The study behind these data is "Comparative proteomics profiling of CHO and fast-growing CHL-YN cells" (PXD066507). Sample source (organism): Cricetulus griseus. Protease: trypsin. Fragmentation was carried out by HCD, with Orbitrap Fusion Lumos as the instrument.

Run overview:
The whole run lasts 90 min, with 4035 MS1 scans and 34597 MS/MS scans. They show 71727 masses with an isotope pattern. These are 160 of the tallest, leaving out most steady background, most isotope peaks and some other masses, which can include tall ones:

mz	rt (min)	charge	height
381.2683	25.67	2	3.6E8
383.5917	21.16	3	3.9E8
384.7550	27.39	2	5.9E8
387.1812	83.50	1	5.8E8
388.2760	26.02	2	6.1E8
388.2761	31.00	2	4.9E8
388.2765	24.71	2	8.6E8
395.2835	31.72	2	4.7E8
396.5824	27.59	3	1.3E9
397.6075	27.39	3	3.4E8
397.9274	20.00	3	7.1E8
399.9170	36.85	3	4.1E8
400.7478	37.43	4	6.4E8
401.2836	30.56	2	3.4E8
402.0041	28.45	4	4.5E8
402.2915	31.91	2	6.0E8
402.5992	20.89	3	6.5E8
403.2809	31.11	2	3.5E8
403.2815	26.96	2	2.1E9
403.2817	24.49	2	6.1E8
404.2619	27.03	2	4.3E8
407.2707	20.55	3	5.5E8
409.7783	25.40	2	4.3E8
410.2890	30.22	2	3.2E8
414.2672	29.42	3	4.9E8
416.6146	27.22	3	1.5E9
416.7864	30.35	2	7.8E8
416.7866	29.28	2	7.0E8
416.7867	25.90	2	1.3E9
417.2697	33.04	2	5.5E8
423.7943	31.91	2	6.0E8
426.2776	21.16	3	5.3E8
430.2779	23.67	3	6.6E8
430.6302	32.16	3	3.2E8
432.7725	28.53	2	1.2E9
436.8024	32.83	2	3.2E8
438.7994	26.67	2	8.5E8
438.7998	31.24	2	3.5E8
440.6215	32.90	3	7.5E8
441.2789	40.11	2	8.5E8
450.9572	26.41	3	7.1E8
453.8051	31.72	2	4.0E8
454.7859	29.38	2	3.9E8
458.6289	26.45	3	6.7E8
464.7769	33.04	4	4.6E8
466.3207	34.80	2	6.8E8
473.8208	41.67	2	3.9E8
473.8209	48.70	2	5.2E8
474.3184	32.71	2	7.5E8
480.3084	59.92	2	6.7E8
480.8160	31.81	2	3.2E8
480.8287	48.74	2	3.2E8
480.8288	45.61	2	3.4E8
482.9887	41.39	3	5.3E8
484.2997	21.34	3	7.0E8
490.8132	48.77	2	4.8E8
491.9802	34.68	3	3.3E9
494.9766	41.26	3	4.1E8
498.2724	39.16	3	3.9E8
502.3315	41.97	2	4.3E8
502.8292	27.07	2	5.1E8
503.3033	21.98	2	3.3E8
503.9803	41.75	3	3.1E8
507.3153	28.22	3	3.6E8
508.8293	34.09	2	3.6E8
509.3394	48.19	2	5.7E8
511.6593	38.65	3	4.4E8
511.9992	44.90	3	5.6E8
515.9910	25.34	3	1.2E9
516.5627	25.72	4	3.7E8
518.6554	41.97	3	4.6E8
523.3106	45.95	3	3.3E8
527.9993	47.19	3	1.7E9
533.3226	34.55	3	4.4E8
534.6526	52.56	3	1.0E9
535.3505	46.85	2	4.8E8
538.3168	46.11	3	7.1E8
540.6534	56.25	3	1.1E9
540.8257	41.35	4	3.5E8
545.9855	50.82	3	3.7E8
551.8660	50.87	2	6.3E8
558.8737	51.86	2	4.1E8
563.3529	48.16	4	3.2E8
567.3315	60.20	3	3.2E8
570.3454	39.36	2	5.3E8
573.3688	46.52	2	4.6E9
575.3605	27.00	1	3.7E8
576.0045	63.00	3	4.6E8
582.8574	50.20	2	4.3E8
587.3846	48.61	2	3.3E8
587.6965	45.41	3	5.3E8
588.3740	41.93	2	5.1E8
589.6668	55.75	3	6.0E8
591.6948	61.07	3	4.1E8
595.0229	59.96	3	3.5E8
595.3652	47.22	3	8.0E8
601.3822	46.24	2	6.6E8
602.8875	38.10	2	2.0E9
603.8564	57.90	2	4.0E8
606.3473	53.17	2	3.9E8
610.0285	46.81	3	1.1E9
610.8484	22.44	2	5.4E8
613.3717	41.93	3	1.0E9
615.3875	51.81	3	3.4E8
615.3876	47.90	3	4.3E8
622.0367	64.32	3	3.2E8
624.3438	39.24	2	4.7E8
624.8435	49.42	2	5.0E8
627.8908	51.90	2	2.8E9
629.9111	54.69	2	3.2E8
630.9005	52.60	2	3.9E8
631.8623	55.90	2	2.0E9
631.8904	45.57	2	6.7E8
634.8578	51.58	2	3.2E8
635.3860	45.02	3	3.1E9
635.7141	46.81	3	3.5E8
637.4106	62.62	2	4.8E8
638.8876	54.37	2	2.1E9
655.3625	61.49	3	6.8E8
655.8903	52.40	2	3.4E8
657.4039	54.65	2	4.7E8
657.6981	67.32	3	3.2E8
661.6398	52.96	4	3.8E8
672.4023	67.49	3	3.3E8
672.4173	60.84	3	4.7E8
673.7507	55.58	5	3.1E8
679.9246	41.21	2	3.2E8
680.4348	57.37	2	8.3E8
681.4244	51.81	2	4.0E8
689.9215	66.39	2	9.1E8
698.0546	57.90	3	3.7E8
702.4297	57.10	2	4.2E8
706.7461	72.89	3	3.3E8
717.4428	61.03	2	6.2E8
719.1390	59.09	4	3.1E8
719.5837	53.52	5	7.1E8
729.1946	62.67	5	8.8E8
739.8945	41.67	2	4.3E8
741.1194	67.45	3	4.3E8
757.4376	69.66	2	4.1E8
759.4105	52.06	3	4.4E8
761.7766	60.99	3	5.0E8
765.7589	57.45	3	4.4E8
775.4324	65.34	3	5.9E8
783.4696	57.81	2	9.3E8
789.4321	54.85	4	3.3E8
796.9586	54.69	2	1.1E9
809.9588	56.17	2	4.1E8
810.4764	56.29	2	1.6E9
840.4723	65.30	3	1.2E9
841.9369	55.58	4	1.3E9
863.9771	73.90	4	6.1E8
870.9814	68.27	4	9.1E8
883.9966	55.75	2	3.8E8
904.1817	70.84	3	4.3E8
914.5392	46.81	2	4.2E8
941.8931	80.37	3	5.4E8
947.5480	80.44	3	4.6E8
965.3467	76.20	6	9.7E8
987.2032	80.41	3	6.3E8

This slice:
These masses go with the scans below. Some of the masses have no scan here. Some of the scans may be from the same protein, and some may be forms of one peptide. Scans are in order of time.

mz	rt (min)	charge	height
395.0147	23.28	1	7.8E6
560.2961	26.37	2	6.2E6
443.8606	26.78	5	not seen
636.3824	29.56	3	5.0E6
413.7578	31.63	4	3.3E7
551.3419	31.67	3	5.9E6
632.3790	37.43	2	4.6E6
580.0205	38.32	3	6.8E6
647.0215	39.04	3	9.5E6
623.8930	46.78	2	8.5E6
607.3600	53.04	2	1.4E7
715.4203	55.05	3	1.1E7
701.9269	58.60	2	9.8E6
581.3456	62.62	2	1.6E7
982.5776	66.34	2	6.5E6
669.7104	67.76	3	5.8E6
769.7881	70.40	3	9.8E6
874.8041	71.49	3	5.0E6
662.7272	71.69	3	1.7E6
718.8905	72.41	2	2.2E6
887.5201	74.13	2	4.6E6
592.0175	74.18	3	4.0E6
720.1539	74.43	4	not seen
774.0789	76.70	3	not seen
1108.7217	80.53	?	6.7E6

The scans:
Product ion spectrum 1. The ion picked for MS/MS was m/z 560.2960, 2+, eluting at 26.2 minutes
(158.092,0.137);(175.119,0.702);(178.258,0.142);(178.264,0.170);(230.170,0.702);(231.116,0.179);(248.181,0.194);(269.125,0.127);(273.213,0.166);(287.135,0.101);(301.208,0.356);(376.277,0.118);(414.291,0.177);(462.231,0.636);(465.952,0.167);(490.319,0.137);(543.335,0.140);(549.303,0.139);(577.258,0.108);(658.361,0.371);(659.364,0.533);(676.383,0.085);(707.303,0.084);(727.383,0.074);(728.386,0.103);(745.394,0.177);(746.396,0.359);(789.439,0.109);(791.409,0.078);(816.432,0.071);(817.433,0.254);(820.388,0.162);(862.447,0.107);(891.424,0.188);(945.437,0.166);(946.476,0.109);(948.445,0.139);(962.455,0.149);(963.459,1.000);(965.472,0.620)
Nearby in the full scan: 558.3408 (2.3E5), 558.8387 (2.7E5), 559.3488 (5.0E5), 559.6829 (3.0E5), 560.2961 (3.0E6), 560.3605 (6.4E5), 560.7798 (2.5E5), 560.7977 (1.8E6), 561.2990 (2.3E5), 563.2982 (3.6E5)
Annotation: 175.12 [y1 +R], 462.23 [y4 +SAE], 577.26 [y5 +D], 301.21 [b1 +(tmt)-A], 414.29 [b2 +I], 543.34 [b3 +E], 658.36 [b4 +D], 745.39 [b5 +S], 816.43 [b6 +A], 158.09 [y1-NH3], 287.14 [y2-NH3], 727.38 [b5-H2O], 273.21 [a1], 230.17 [intact tag]
Shortlist:
  (tmt)-AIEDSAER - high, 99%
From: Periplakin (Ppl, A0A8C2LVS3)

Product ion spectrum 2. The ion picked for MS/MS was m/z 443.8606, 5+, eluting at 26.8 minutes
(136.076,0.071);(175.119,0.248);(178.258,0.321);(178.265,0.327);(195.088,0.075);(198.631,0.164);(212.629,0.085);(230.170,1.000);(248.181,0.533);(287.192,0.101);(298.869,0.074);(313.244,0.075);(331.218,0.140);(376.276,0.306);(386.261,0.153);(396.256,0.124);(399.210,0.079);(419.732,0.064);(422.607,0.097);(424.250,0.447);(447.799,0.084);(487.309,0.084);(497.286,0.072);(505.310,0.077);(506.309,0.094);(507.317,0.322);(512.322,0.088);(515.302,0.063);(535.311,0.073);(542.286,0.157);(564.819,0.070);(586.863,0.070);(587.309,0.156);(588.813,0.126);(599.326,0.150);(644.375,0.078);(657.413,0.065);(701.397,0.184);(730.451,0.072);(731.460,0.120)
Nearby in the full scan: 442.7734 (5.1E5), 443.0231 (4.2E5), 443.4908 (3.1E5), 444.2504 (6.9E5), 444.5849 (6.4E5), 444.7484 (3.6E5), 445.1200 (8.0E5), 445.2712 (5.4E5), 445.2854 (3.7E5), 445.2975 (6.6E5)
Annotation: 376.28 [y1 +K(tmt)], 507.32 [y2 +M], 644.38 [y3 +H], 701.40 [y4 +G], 419.73 [y5^2+ +H], 287.19 [b1 +(tmt)-G], 424.25 [b2 +H], 212.63 [b2^2+], 447.80 [b4^2+ +IK(tmt)], 298.87 [b4^3+], 512.32 [b5^2+ +E], 396.26 [a2], 230.17 [intact tag]
Shortlist:
  (tmt)-GHIK(tmt)EPVGTHGHMK(tmt) - high, 99%
From: Pre-rRNA-processing protein TSR1 homolog (Tsr1, A0A9J7GF57)

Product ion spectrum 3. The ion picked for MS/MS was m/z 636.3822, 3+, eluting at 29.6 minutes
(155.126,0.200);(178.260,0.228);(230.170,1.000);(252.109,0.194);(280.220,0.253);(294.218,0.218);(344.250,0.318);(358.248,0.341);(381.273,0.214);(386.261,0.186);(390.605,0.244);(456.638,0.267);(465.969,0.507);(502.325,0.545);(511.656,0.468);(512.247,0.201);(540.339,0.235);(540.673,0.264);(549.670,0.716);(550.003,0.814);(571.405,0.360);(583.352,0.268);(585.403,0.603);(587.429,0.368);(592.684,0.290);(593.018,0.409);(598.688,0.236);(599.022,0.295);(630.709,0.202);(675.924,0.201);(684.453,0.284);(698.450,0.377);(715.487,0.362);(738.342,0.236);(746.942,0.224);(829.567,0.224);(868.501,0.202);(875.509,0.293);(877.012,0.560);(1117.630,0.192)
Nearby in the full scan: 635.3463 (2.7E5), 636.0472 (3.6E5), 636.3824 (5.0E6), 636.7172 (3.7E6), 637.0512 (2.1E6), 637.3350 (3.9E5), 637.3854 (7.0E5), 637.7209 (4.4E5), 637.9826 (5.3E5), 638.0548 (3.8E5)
Annotation: 512.25 [y4], 738.34 [y6 +PE], 587.43 [b1 +(tmt)-K(tmt)], 294.22 [b1^2+], 715.49 [b2 +Q], 358.25 [b2^2+], 585.40 [b4^2+ +PK(tmt)], 698.45 [b6^2+ +PE], 630.71 [p-NH3^3+], 230.17 [intact tag]
Shortlist:
  (tmt)-K(tmt)QPK(tmt)PEHNEL - low, 55%
  other - low, 45%
From: Liver carboxylesterase 1-like protein (H671_3g9583, A0A061IFE2), if the peptide is right

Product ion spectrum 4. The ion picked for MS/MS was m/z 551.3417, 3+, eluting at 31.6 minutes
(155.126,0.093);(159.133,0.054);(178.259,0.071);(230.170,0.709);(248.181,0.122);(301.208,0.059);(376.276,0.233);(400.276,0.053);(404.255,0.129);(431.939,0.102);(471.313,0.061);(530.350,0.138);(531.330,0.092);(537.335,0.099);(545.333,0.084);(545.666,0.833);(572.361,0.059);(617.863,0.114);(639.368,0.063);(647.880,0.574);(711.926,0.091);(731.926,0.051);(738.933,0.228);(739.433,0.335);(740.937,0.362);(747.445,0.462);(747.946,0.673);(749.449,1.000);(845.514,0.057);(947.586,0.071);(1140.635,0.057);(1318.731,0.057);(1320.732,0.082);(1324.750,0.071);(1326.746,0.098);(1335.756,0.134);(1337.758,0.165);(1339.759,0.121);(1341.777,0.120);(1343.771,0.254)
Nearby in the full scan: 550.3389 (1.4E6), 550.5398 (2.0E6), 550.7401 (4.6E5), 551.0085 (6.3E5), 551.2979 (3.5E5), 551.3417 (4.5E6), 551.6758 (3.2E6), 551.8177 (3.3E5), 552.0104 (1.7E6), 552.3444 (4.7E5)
Annotation: 376.28 [y1 +K(tmt)], 404.26 [y4^2+ +QFR], 431.94 [y6^3+ +K(tmt)E], 845.51 [b3 +(tmt)-EK(tmt)E], 545.33 [p-H2O^3+], 545.67 [p-NH3^3+], 230.17 [intact tag]
Shortlist:
  (tmt)-EK(tmt)EQFRK(tmt) - fairly high, 90%
From: Heterogeneous nuclear ribonucleoproteins A2/B1 (Hnrnpa2b1, A0A8C2MXI6)

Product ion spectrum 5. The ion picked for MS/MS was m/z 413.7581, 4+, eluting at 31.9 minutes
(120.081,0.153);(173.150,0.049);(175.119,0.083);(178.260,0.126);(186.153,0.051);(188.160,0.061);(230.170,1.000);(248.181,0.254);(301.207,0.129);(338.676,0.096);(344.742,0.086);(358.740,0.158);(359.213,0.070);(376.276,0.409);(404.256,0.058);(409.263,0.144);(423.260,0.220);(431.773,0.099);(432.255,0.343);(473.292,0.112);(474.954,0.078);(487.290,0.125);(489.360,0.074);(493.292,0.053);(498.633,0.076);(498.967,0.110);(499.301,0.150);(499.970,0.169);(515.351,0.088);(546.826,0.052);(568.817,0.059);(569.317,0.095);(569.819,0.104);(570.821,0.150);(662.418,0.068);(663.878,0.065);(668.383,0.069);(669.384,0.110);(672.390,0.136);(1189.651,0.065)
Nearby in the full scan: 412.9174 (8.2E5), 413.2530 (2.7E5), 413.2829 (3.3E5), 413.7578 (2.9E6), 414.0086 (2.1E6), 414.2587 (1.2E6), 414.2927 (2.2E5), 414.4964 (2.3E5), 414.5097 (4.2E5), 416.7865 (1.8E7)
Annotation: 376.28 [y1 +K(tmt)], 404.26 [y4^2+ +QFR], 359.21 [b1 +(tmt)-E], 358.74 [b2^2+ +K(tmt)], 423.26 [b3^2+ +E], 487.29 [b4^2+ +Q], 515.35 [y2-NH3], 662.42 [y3-NH3], 120.08 [imm. F], 230.17 [intact tag]
Shortlist:
  (tmt)-EK(tmt)EQFRK(tmt) - high, 99%
From: Heterogeneous nuclear ribonucleoproteins A2/B1 (Hnrnpa2b1, A0A8C2MXI6)

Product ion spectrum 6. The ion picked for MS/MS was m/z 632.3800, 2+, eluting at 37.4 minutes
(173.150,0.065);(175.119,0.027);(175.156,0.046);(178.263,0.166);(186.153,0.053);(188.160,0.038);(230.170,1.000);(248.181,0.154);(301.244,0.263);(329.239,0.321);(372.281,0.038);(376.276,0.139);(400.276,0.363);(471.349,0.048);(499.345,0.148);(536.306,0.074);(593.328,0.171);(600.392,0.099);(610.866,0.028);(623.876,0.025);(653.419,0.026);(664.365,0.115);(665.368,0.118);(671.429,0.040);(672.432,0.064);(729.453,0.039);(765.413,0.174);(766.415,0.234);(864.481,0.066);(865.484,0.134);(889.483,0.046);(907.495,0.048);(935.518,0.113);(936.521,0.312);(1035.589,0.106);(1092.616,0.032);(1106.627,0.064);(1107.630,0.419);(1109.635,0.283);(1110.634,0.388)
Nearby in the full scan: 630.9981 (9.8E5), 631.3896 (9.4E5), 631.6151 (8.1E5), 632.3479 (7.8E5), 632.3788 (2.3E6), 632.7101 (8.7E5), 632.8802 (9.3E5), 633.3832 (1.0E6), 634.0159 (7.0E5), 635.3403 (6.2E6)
Annotation: 376.28 [y1 +K(tmt)], 536.31 [y2 +C(cam)], 593.33 [y3 +G], 664.37 [y4 +A], 765.41 [y5 +T], 864.48 [y6 +V], 935.52 [y7 +A], 329.24 [b1 +(tmt)-V], 400.28 [b2 +A], 499.35 [b3 +V], 600.39 [b4 +T], 671.43 [b5 +A], 653.42 [b5-H2O], 301.24 [a1], 372.28 [a2], 471.35 [a3], 230.17 [intact tag]
Shortlist:
  (tmt)-VAVTAGC(cam)K(tmt) - high, 99%
From: Liver carboxylesterase 1-like protein (H671_3g9583, A0A061IFE2)

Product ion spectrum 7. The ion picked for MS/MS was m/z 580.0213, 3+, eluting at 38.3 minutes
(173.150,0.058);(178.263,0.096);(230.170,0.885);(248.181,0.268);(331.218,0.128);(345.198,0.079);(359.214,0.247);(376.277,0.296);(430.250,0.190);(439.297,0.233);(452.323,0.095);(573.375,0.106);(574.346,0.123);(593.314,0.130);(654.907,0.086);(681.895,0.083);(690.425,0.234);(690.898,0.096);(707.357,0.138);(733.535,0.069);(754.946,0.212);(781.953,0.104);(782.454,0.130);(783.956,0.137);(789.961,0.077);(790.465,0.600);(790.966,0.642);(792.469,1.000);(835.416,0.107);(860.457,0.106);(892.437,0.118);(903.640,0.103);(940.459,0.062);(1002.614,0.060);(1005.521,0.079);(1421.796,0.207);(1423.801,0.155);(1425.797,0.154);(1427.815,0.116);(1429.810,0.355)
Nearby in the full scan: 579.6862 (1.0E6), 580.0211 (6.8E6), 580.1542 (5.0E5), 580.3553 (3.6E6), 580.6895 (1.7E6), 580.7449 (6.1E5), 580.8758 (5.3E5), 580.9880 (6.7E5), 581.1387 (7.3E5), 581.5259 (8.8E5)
Annotation: 376.28 [y1 +K(tmt)], 733.54 [y2 +K(tmt)], 903.64 [y4 +GL], 452.32 [y4^2+], 573.38 [y6^2+ +NQ], 654.91 [y7^2+ +Y], 690.43 [y8^2+ +A], 359.21 [b1 +(tmt)-E], 430.25 [b2 +A], 593.31 [b3 +Y], 707.36 [b4 +N], 835.42 [b5 +Q], 892.44 [b6 +G], 1005.52 [b7 +L], 681.90 [b8^2+ +K(tmt)], 331.22 [a1], 574.35 [p-NH3^3+], 230.17 [intact tag]
Shortlist:
  (tmt)-EAYNQGLK(tmt)K(tmt) - high, 99%
From: Pre-mRNA-processing factor 6 (LOC100767706, A0A8C2MW44)

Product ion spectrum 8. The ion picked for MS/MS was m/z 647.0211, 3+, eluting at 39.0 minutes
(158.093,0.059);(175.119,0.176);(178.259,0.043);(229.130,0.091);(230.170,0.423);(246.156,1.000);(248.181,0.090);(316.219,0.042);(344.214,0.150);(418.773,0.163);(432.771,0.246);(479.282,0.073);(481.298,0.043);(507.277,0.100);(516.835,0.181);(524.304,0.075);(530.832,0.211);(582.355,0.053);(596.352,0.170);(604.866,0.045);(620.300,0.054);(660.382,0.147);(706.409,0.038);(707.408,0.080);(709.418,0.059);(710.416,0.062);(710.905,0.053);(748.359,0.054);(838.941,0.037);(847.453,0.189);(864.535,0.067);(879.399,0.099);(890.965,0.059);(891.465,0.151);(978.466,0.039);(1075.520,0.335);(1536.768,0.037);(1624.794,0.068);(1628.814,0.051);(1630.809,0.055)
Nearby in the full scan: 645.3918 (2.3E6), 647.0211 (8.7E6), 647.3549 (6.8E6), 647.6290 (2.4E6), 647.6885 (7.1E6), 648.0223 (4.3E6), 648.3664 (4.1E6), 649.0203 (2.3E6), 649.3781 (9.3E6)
Annotation: 175.12 [y1 +R], 246.16 [y2 +A], 620.30 [y6], 748.36 [y7 +Q], 879.40 [y8 +M], 978.47 [y9 +V], 1075.52 [y10 +P], 344.21 [b1 +(tmt)-N], 507.28 [b2 +Y], 864.54 [b3 +K(tmt)], 432.77 [b3^2+], 481.30 [b4^2+ +P], 530.83 [b5^2+ +V], 596.35 [b6^2+ +M], 660.38 [b7^2+ +Q], 710.91 [b8^2+ +T], 847.45 [b11^2+ +TGD], 158.09 [y1-NH3], 229.13 [y2-NH3], 838.94 [b11-NH3^2+], 316.22 [a1], 479.28 [a2], 230.17 [intact tag]
Shortlist:
  (tmt)-NYK(tmt)PVMQTTGDAR - high, 99%
From: Neutral cholesterol ester hydrolase 1 (Nceh1, G3H6H1)

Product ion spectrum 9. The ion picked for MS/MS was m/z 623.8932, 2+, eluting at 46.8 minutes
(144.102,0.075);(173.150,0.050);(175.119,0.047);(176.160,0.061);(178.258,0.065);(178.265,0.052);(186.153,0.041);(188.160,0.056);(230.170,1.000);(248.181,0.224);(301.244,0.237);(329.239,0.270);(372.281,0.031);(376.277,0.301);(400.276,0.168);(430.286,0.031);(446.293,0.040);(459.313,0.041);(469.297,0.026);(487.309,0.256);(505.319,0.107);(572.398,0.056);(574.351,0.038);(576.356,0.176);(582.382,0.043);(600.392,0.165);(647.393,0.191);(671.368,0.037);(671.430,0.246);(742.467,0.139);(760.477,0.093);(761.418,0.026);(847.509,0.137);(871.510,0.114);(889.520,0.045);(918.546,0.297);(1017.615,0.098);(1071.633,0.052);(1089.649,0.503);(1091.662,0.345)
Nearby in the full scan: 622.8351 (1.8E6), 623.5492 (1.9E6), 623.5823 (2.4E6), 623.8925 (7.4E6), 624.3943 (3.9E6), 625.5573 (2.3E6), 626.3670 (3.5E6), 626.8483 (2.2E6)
Annotation: 376.28 [y1 +K(tmt)], 505.32 [y2 +E], 576.36 [y3 +A], 647.39 [y4 +A], 760.48 [y5 +L], 847.51 [y6 +S], 918.55 [y7 +A], 329.24 [b1 +(tmt)-V], 400.28 [b2 +A], 487.31 [b3 +S], 600.39 [b4 +L], 671.43 [b5 +A], 742.47 [b6 +A], 871.51 [b7 +E], 469.30 [b3-H2O], 582.38 [b4-H2O], 301.24 [a1], 372.28 [a2], 459.31 [a3], 572.40 [a4], 230.17 [intact tag]
Shortlist:
  (tmt)-VASLAAEK(tmt) - high, 99%
From: Periplakin (Ppl, A0A8C2LVS3)

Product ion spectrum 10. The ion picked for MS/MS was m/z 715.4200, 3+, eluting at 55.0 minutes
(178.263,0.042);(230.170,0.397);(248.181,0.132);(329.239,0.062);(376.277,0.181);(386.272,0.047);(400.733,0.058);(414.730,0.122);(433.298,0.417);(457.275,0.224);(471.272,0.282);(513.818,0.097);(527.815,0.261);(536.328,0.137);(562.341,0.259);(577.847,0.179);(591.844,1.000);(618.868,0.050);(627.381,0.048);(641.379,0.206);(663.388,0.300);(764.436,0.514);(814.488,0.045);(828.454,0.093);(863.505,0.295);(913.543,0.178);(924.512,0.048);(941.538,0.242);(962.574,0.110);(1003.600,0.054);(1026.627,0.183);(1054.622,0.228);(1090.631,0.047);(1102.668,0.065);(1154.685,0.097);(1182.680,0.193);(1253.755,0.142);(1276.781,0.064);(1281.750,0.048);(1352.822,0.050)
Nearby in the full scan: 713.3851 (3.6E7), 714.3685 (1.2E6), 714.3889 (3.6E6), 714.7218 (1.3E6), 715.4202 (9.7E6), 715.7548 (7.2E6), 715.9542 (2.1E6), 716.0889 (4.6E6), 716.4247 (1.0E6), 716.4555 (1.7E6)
Annotation: 376.28 [y1 +K(tmt)], 433.30 [y2 +G], 562.34 [y3 +E], 663.39 [y4 +T], 764.44 [y5 +T], 863.51 [y6 +V], 962.57 [y7 +V], 1090.63 [y8 +Q], 386.27 [b1 +(tmt)-R], 828.45 [b6], 414.73 [b6^2+], 941.54 [b7 +L], 471.27 [b7^2+], 1054.62 [b8 +I], 527.82 [b8^2+], 1182.68 [b9 +Q], 591.84 [b9^2+], 1281.75 [b10 +V], 641.38 [b10^2+], 924.51 [b7-NH3], 913.54 [a7], 1026.63 [a8], 1154.69 [a9], 1253.76 [a10], 230.17 [intact tag]
Shortlist:
  (tmt)-RPNSGSLIQVVTTEGK(tmt) - high, 99%
From: Dihydropteridine reductase (Qdpr, G3HR10)

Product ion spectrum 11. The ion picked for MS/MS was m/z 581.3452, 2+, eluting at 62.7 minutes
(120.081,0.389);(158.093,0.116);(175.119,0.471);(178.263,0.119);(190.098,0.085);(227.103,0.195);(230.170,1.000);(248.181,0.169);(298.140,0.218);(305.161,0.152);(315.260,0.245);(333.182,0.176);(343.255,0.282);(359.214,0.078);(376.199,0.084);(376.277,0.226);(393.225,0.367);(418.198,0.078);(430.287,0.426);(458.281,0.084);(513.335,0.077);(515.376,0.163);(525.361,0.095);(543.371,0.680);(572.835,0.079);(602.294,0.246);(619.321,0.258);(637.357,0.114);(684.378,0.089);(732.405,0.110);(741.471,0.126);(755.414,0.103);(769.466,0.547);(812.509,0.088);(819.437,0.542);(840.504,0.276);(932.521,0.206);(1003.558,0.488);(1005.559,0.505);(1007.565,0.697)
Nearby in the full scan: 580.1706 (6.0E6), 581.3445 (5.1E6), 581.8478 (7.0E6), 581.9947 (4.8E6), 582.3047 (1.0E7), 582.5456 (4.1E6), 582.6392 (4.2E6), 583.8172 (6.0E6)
Annotation: 175.12 [y1 +R], 393.23 [y3 +AF], 619.32 [y5 +PE], 732.41 [y6 +L], 819.44 [y7 +S], 343.26 [b1 +(tmt)-I], 430.29 [b2 +S], 543.37 [b3 +L], 769.47 [b5 +PE], 840.50 [b6 +A], 158.09 [y1-NH3], 305.16 [y2-NH3], 376.20 [y3-NH3], 602.29 [y5-NH3], 525.36 [b3-H2O], 315.26 [a1], 515.38 [a3], 741.47 [a5], 812.51 [a6], 572.84 [p-NH3^2+], 227.10 [internal PE], 298.14 [internal PEA], 120.08 [imm. F], 230.17 [intact tag]
Shortlist:
  (tmt)-ISLPEAFR - high, 99%
From: Pre-rRNA-processing protein TSR1 homolog (Tsr1, A0A9J7GF57)

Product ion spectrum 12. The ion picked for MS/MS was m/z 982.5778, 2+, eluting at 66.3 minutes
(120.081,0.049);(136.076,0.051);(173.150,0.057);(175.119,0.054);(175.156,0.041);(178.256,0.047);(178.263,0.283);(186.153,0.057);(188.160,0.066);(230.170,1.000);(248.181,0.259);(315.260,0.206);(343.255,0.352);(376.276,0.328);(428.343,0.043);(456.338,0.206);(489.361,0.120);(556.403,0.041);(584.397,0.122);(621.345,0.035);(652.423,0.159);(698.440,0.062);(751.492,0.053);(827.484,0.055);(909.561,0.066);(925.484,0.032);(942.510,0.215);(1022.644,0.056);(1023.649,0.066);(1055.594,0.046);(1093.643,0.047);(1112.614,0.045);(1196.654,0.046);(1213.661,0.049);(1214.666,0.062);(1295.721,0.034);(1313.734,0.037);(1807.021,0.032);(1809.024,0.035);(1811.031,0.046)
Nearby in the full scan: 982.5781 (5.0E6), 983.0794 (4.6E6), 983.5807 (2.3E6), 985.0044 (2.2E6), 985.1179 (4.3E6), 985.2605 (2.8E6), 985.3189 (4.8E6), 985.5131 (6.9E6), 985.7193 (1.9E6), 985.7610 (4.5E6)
Annotation: 376.28 [y1 +K(tmt)], 489.36 [y2 +L], 652.42 [y3 +Y], 751.49 [y4 +V], 909.56 [y6 +GT], 1022.64 [y7 +L], 343.26 [b1 +(tmt)-L], 456.34 [b2 +L], 584.40 [b3 +Q], 698.44 [b4 +N], 827.48 [b5 +E], 942.51 [b6 +D], 1055.59 [b7 +L], 1112.61 [b8 +G], 1213.66 [b9 +T], 925.48 [b6-NH3], 315.26 [a1], 428.34 [a2], 556.40 [a3], 136.08 [imm. Y], 230.17 [intact tag], 1023.65 [y7 13C], 1214.67 [b9 13C]
Shortlist:
  (tmt)-LLQNEDLGTVYLK(tmt) - high, 99%
From: Pre-rRNA-processing protein TSR1 homolog (Tsr1, A0A9J7GF57)

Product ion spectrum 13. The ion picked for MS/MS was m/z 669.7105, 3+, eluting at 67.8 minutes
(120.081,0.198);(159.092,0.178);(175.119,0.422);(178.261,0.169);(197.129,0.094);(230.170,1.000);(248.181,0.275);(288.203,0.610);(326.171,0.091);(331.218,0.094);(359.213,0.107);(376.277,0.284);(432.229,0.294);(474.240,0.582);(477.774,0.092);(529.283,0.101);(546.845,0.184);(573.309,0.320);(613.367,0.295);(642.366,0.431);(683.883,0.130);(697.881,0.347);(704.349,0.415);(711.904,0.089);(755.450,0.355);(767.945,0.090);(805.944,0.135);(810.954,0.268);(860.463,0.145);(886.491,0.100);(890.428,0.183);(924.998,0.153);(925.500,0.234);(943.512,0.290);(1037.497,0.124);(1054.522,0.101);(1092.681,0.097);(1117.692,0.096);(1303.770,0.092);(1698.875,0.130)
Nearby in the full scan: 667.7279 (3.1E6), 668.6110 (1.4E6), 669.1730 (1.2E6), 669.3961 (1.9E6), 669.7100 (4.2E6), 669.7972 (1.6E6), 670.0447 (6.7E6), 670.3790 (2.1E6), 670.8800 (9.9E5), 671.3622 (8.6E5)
Annotation: 175.12 [y1 +R], 288.20 [y2 +L], 613.37 [y5 +PVE], 1117.69 [y7 +FK(tmt)], 1303.77 [y8 +W], 359.21 [b1 +(tmt)-E], 474.24 [b2 +D], 573.31 [b3 +V], 704.35 [b4 +M], 890.43 [b5 +W], 1037.50 [b6 +F], 697.88 [b7^2+ +K(tmt)], 860.46 [b10^2+ +PVE], 331.22 [a1], 197.13 [internal PV], 326.17 [internal PVE], 120.08 [imm. F], 159.09 [imm. W], 230.17 [intact tag]
Shortlist:
  (tmt)-EDVMWFK(tmt)PVELR - high, 99%
From: Pre-rRNA-processing protein TSR1 homolog (Tsr1, A0A9J7GF57)

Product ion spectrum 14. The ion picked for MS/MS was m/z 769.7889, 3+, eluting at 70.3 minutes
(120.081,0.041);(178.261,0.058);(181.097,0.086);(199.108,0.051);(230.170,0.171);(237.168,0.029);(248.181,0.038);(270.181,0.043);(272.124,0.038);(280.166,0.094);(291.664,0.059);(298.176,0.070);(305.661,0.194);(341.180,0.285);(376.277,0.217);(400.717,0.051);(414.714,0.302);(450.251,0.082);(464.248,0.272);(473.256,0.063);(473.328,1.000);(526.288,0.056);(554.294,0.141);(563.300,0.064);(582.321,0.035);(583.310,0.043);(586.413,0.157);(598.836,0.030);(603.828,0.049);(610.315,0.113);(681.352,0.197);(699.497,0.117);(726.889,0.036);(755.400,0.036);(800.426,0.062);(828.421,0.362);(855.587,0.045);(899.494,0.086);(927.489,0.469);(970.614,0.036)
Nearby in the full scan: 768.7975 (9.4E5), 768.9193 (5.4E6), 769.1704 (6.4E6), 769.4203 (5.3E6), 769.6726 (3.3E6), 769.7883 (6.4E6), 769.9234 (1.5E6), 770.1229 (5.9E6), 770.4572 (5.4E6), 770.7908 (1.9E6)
Annotation: 376.28 [y1 +K(tmt)], 473.33 [y2 +P], 237.17 [y2^2+], 586.41 [y3 +L], 699.50 [y4 +L], 855.59 [y6 +GV], 970.61 [y7 +D], 473.26 [b2 +(tmt)-EN], 610.32 [b3 +H], 305.66 [b3^2+], 681.35 [b4 +A], 341.18 [b4^2+], 828.42 [b5 +F], 414.71 [b5^2+], 927.49 [b6 +V], 464.25 [b6^2+], 563.30 [b8^2+ +PT], 726.89 [b11^2+ +VLD], 755.40 [b12^2+ +G], 554.29 [b8-H2O^2+], 603.83 [b9-H2O^2+], 582.32 [a3], 800.43 [a5], 899.49 [a6], 181.10 [internal PT-H2O], 199.11 [internal PT], 270.18 [internal GVL], 272.12 [internal DGV], 280.17 [internal VPT-H2O], 298.18 [internal VPT], 526.29 [internal PTVLD], 583.31 [internal PTVLDG], 120.08 [imm. F], 230.17 [intact tag]
Shortlist:
  (tmt)-ENHAFVPTVLDGVLLPK(tmt) - high, 99%
From: Liver carboxylesterase 1-like protein (H671_3g9583, A0A061IFE2)

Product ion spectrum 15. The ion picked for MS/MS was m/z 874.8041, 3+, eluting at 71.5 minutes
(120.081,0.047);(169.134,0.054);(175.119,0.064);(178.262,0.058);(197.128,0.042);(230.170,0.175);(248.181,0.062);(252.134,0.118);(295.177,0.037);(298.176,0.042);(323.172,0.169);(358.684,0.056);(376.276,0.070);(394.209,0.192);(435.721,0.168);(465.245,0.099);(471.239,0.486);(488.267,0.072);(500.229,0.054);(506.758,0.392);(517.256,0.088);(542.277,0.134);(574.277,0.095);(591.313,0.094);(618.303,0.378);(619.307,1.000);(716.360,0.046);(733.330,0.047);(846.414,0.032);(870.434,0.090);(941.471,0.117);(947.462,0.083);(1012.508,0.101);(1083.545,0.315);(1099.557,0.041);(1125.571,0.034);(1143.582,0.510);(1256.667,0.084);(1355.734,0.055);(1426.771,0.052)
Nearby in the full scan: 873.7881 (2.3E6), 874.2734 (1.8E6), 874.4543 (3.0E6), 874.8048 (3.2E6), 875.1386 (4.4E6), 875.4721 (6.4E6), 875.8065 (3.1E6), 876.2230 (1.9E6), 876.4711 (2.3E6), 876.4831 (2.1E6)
Annotation: 175.12 [y1 +R], 517.26 [y4 +PMN], 618.30 [y5 +T], 733.33 [y6 +D], 846.41 [y7 +L], 947.46 [y8 +T], 1143.58 [y10 +PV], 1256.67 [y11 +L], 1355.73 [y12 +V], 1426.77 [y13 +A], 488.27 [b3 +(tmt)-NSG], 619.31 [b4 +M], 716.36 [b5 +P], 870.43 [b7 +PG], 941.47 [b8 +A], 1012.51 [b9 +A], 1083.55 [b10 +A], 500.23 [y4-NH3], 1125.57 [y10-H2O], 471.24 [b3-NH3], 591.31 [a4], 169.13 [internal PV-CO], 197.13 [internal PV], 252.13 [internal PPG], 298.18 [internal PVT], 323.17 [internal PPGA], 394.21 [internal PPGAA], 465.25 [internal PPGAAA], 230.17 [intact tag]
Shortlist:
  (tmt)-NSGMPPGAAAIAVLPVTLDTPMNR - high, 99%
From: Dihydropteridine reductase (Qdpr, G3HR10)

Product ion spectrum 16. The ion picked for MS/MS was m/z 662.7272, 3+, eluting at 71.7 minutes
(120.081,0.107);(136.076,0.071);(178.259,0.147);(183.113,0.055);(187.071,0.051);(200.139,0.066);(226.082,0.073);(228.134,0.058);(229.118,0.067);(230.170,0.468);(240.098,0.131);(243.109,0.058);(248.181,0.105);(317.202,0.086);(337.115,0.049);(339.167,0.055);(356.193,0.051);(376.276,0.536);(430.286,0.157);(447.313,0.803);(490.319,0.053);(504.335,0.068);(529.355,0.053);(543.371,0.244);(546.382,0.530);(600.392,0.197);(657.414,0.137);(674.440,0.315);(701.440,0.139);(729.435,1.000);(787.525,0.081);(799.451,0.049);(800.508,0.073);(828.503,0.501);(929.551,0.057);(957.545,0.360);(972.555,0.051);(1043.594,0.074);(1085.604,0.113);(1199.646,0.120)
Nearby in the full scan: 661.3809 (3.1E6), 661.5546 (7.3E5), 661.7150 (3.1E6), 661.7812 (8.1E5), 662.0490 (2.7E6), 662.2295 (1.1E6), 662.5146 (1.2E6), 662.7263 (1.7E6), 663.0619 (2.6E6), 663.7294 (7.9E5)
Annotation: 376.28 [y1 +K(tmt)], 447.31 [y2 +A], 546.38 [y3 +V], 674.44 [y4 +Q], 787.53 [y5 +L], 317.20 [b1 +(tmt)-S], 430.29 [b2 +L], 543.37 [b3 +L], 600.39 [b4 +G], 729.44 [b5 +E], 828.50 [b6 +V], 957.55 [b7 +E], 1085.60 [b8 +Q], 1199.65 [b9 +N], 529.36 [y3-NH3], 657.41 [y4-NH3], 701.44 [a5], 800.51 [a6], 929.55 [a7], 187.07 [internal GE], 200.14 [internal NL-CO], 228.13 [internal NL], 229.12 [internal EV], 243.11 [internal QN], 356.19 [internal QNL], 230.17 [intact tag]
Shortlist:
  (tmt)-SLLGEVEQNLQVAK(tmt) - high, 99%
From: Periplakin (Ppl, A0A8C2LVS3)

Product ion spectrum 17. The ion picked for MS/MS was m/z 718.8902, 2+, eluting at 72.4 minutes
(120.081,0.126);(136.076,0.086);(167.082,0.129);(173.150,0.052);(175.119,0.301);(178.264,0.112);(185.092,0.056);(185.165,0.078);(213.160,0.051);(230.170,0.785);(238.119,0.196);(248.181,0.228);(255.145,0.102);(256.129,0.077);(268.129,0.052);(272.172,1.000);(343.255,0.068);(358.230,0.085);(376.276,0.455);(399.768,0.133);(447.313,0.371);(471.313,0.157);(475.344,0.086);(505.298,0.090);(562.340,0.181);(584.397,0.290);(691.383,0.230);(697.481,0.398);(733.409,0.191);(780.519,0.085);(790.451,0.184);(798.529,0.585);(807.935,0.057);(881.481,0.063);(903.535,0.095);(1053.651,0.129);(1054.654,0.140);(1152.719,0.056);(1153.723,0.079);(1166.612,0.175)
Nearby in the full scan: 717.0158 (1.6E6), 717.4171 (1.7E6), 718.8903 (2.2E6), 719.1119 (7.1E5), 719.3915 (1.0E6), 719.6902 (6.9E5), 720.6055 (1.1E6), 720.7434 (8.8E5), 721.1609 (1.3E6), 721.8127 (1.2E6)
Annotation: 175.12 [y1 +R], 272.17 [y2 +P], 505.30 [b3 +(tmt)-FGA], 733.41 [b5 +LD], 255.15 [y2-NH3], 120.08 [imm. F], 230.17 [intact tag]
Shortlist:
  (tmt)-FGALDFLGDPR - fairly high, 90%
From: Liver carboxylesterase 1-like protein (H671_3g9583, A0A061IFE2)
Further peaks fit a co-eluting peptide: (tmt)-QLLLTPSAVVIVEDAK(tmt), charge 3, m/z 718.78; its peaks: 376.28 [y1], 447.31 [y2], 471.31 [b2], 562.34 [y3], 584.40 [b3], 691.38 [y4], 697.48 [b4], 790.45 [y5], 798.53 [b5], 903.54 [y6], 1053.65 [b8], 1152.72 [b9]

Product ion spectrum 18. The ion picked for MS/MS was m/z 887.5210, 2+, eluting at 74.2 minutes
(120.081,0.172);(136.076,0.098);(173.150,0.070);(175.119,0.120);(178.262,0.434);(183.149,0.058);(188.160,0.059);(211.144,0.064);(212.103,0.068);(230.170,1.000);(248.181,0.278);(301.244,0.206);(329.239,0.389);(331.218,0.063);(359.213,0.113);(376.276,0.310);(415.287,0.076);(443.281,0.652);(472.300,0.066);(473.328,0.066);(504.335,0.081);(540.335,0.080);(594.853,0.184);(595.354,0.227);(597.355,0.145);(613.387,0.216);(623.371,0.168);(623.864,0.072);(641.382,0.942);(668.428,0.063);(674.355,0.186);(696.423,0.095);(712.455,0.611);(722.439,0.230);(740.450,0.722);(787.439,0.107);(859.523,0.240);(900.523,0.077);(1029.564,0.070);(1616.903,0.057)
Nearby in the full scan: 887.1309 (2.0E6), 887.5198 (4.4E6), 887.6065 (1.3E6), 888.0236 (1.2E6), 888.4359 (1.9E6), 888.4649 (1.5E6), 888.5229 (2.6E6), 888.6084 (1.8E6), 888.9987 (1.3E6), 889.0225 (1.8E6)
Annotation: 376.28 [y1 +K(tmt)], 504.34 [y2 +Q], 359.21 [b1 +(tmt)-E], 472.30 [b2 +L], 674.36 [b4 +SD], 787.44 [b5 +L], 900.52 [b6 +I], 1029.56 [b7 +E], 331.22 [a1], 230.17 [intact tag]
Shortlist:
  (tmt)-ELSDLIEQLQK(tmt) - fairly high, 90%
From: Periplakin (Ppl, A0A8C2LVS3)

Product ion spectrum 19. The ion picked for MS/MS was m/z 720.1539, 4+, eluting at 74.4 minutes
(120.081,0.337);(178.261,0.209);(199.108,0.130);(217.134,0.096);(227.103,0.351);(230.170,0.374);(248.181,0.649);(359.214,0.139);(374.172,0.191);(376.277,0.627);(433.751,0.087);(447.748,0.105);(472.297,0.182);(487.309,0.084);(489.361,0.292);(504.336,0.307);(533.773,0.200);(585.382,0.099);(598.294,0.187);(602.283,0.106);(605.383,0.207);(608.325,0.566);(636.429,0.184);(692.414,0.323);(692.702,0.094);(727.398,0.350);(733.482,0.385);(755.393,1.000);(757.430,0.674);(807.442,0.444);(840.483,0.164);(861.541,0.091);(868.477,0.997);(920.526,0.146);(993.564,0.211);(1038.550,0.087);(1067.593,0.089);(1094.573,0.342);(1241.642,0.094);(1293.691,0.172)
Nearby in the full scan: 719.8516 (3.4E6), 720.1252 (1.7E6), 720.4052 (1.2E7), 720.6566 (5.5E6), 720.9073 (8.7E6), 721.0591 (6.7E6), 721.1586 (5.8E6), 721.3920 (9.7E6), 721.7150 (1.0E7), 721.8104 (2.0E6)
Annotation: 376.28 [y1 +K(tmt)], 489.36 [y2 +L], 636.43 [y3 +F], 733.48 [y4 +P], 861.54 [y6 +GA], 120.08 [imm. F], 230.17 [intact tag]
Shortlist:
  (tmt)-TVK(tmt)GDHGDDLFSVWGAPFLK(tmt) picked at isotope +1 - fairly high, 90%
From: Liver carboxylesterase 1-like protein (H671_3g9583, A0A061IFE2)

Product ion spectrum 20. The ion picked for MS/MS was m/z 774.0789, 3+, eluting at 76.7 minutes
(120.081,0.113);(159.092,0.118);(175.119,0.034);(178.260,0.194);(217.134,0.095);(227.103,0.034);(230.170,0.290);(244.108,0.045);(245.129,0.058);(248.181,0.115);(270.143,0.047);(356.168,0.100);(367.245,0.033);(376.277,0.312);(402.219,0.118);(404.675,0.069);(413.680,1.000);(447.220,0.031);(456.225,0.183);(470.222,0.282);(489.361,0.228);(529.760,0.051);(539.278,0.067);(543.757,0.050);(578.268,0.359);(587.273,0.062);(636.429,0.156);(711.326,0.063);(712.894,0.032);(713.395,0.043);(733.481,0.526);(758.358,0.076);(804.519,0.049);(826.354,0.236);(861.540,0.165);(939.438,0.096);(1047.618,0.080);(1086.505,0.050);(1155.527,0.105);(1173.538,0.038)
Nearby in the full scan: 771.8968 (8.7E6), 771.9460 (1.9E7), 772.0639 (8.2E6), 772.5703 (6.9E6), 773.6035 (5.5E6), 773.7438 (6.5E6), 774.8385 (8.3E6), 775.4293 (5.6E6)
Annotation: 376.28 [y1 +K(tmt)], 489.36 [y2 +L], 636.43 [y3 +F], 733.48 [y4 +P], 367.25 [y4^2+], 804.52 [y5 +A], 861.54 [y6 +G], 1047.62 [y7 +W], 402.22 [b2 +(tmt)-GD], 539.28 [b3 +H], 270.14 [b3^2+], 711.33 [b5 +GD], 356.17 [b5^2+], 826.35 [b6 +D], 413.68 [b6^2+], 939.44 [b7 +L], 470.22 [b7^2+], 1086.51 [b8 +F], 543.76 [b8^2+], 1173.54 [b9 +S], 587.27 [b9^2+], 758.36 [b12^2+ +VWG], 404.68 [b6-H2O^2+], 1155.53 [b9-H2O], 578.27 [b9-H2O^2+], 217.13 [internal PF-CO], 244.11 [internal WG], 245.13 [internal PF], 120.08 [imm. F], 159.09 [imm. W], 230.17 [intact tag]
Shortlist:
  (tmt)-GDHGDDLFSVWGAPFLK(tmt) picked at isotope +1 - high, 99%
From: Liver carboxylesterase 1-like protein (H671_3g9583, A0A061IFE2)

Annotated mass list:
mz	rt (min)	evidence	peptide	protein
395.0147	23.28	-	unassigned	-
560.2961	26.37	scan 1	(tmt)-AIEDSAER	Ppl
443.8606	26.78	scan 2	(tmt)-GHIK(tmt)EPVGTHGHMK(tmt)	Tsr1
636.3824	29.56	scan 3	(tmt)-K(tmt)QPK(tmt)PEHNEL (uncertain)	Liver carboxylesterase 1-like protein (A0A061IFE2), if the peptide is right
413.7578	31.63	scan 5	(tmt)-EK(tmt)EQFRK(tmt)	Hnrnpa2b1
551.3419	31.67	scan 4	(tmt)-EK(tmt)EQFRK(tmt)	Hnrnpa2b1
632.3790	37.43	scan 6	(tmt)-VAVTAGC(cam)K(tmt)	Liver carboxylesterase 1-like protein (A0A061IFE2)
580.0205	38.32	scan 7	(tmt)-EAYNQGLK(tmt)K(tmt)	Pre-mRNA-processing factor 6 (A0A8C2MW44)
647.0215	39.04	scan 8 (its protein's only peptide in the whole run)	(tmt)-NYK(tmt)PVMQTTGDAR	Nceh1 (rests on one peptide)
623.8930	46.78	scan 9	(tmt)-VASLAAEK(tmt)	Ppl
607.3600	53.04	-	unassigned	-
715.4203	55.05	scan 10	(tmt)-RPNSGSLIQVVTTEGK(tmt)	Qdpr
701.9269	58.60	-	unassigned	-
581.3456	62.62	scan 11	(tmt)-ISLPEAFR	Tsr1
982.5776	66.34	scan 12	(tmt)-LLQNEDLGTVYLK(tmt)	Tsr1
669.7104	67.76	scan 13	(tmt)-EDVMWFK(tmt)PVELR	Tsr1
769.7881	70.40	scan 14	(tmt)-ENHAFVPTVLDGVLLPK(tmt)	Liver carboxylesterase 1-like protein (A0A061IFE2)
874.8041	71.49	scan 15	(tmt)-NSGMPPGAAAIAVLPVTLDTPMNR	Qdpr
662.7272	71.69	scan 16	(tmt)-SLLGEVEQNLQVAK(tmt)	Ppl
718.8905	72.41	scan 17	(tmt)-FGALDFLGDPR	Liver carboxylesterase 1-like protein (A0A061IFE2)
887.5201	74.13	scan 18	(tmt)-ELSDLIEQLQK(tmt)	Ppl
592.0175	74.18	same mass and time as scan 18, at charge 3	(tmt)-ELSDLIEQLQK(tmt)	Ppl
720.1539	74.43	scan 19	(tmt)-TVK(tmt)GDHGDDLFSVWGAPFLK(tmt) picked at isotope +1	Liver carboxylesterase 1-like protein (A0A061IFE2)
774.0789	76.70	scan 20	(tmt)-GDHGDDLFSVWGAPFLK(tmt) picked at isotope +1	Liver carboxylesterase 1-like protein (A0A061IFE2)
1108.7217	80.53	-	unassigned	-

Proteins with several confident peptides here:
- Scans 1, 9, 16 and 18: 4 peptides of Periplakin (Ppl, A0A8C2LVS3). These scans cover residues 26-36, 538-545, 667-680 and 1038-1045 of its 1756 residues.
- Scans 2, 11, 12 and 13: 4 peptides of Pre-rRNA-processing protein TSR1 homolog (Tsr1, A0A9J7GF57). These scans cover residues 175-195, 801-812 and 819-832 of its 884 residues.
- Scans 6, 14, 17, 19 and 20: 5 peptides of Liver carboxylesterase 1-like protein (H671_3g9583, A0A061IFE2). These scans cover residues 302-312, 461-480, 695-702 and 741-757 of its 882 residues. Scan 3 may belong here too.
- Scans 10 and 15: 2 peptides of Dihydropteridine reductase (Qdpr, G3HR10). These scans cover residues 165-188 and 218-233 of its 241 residues.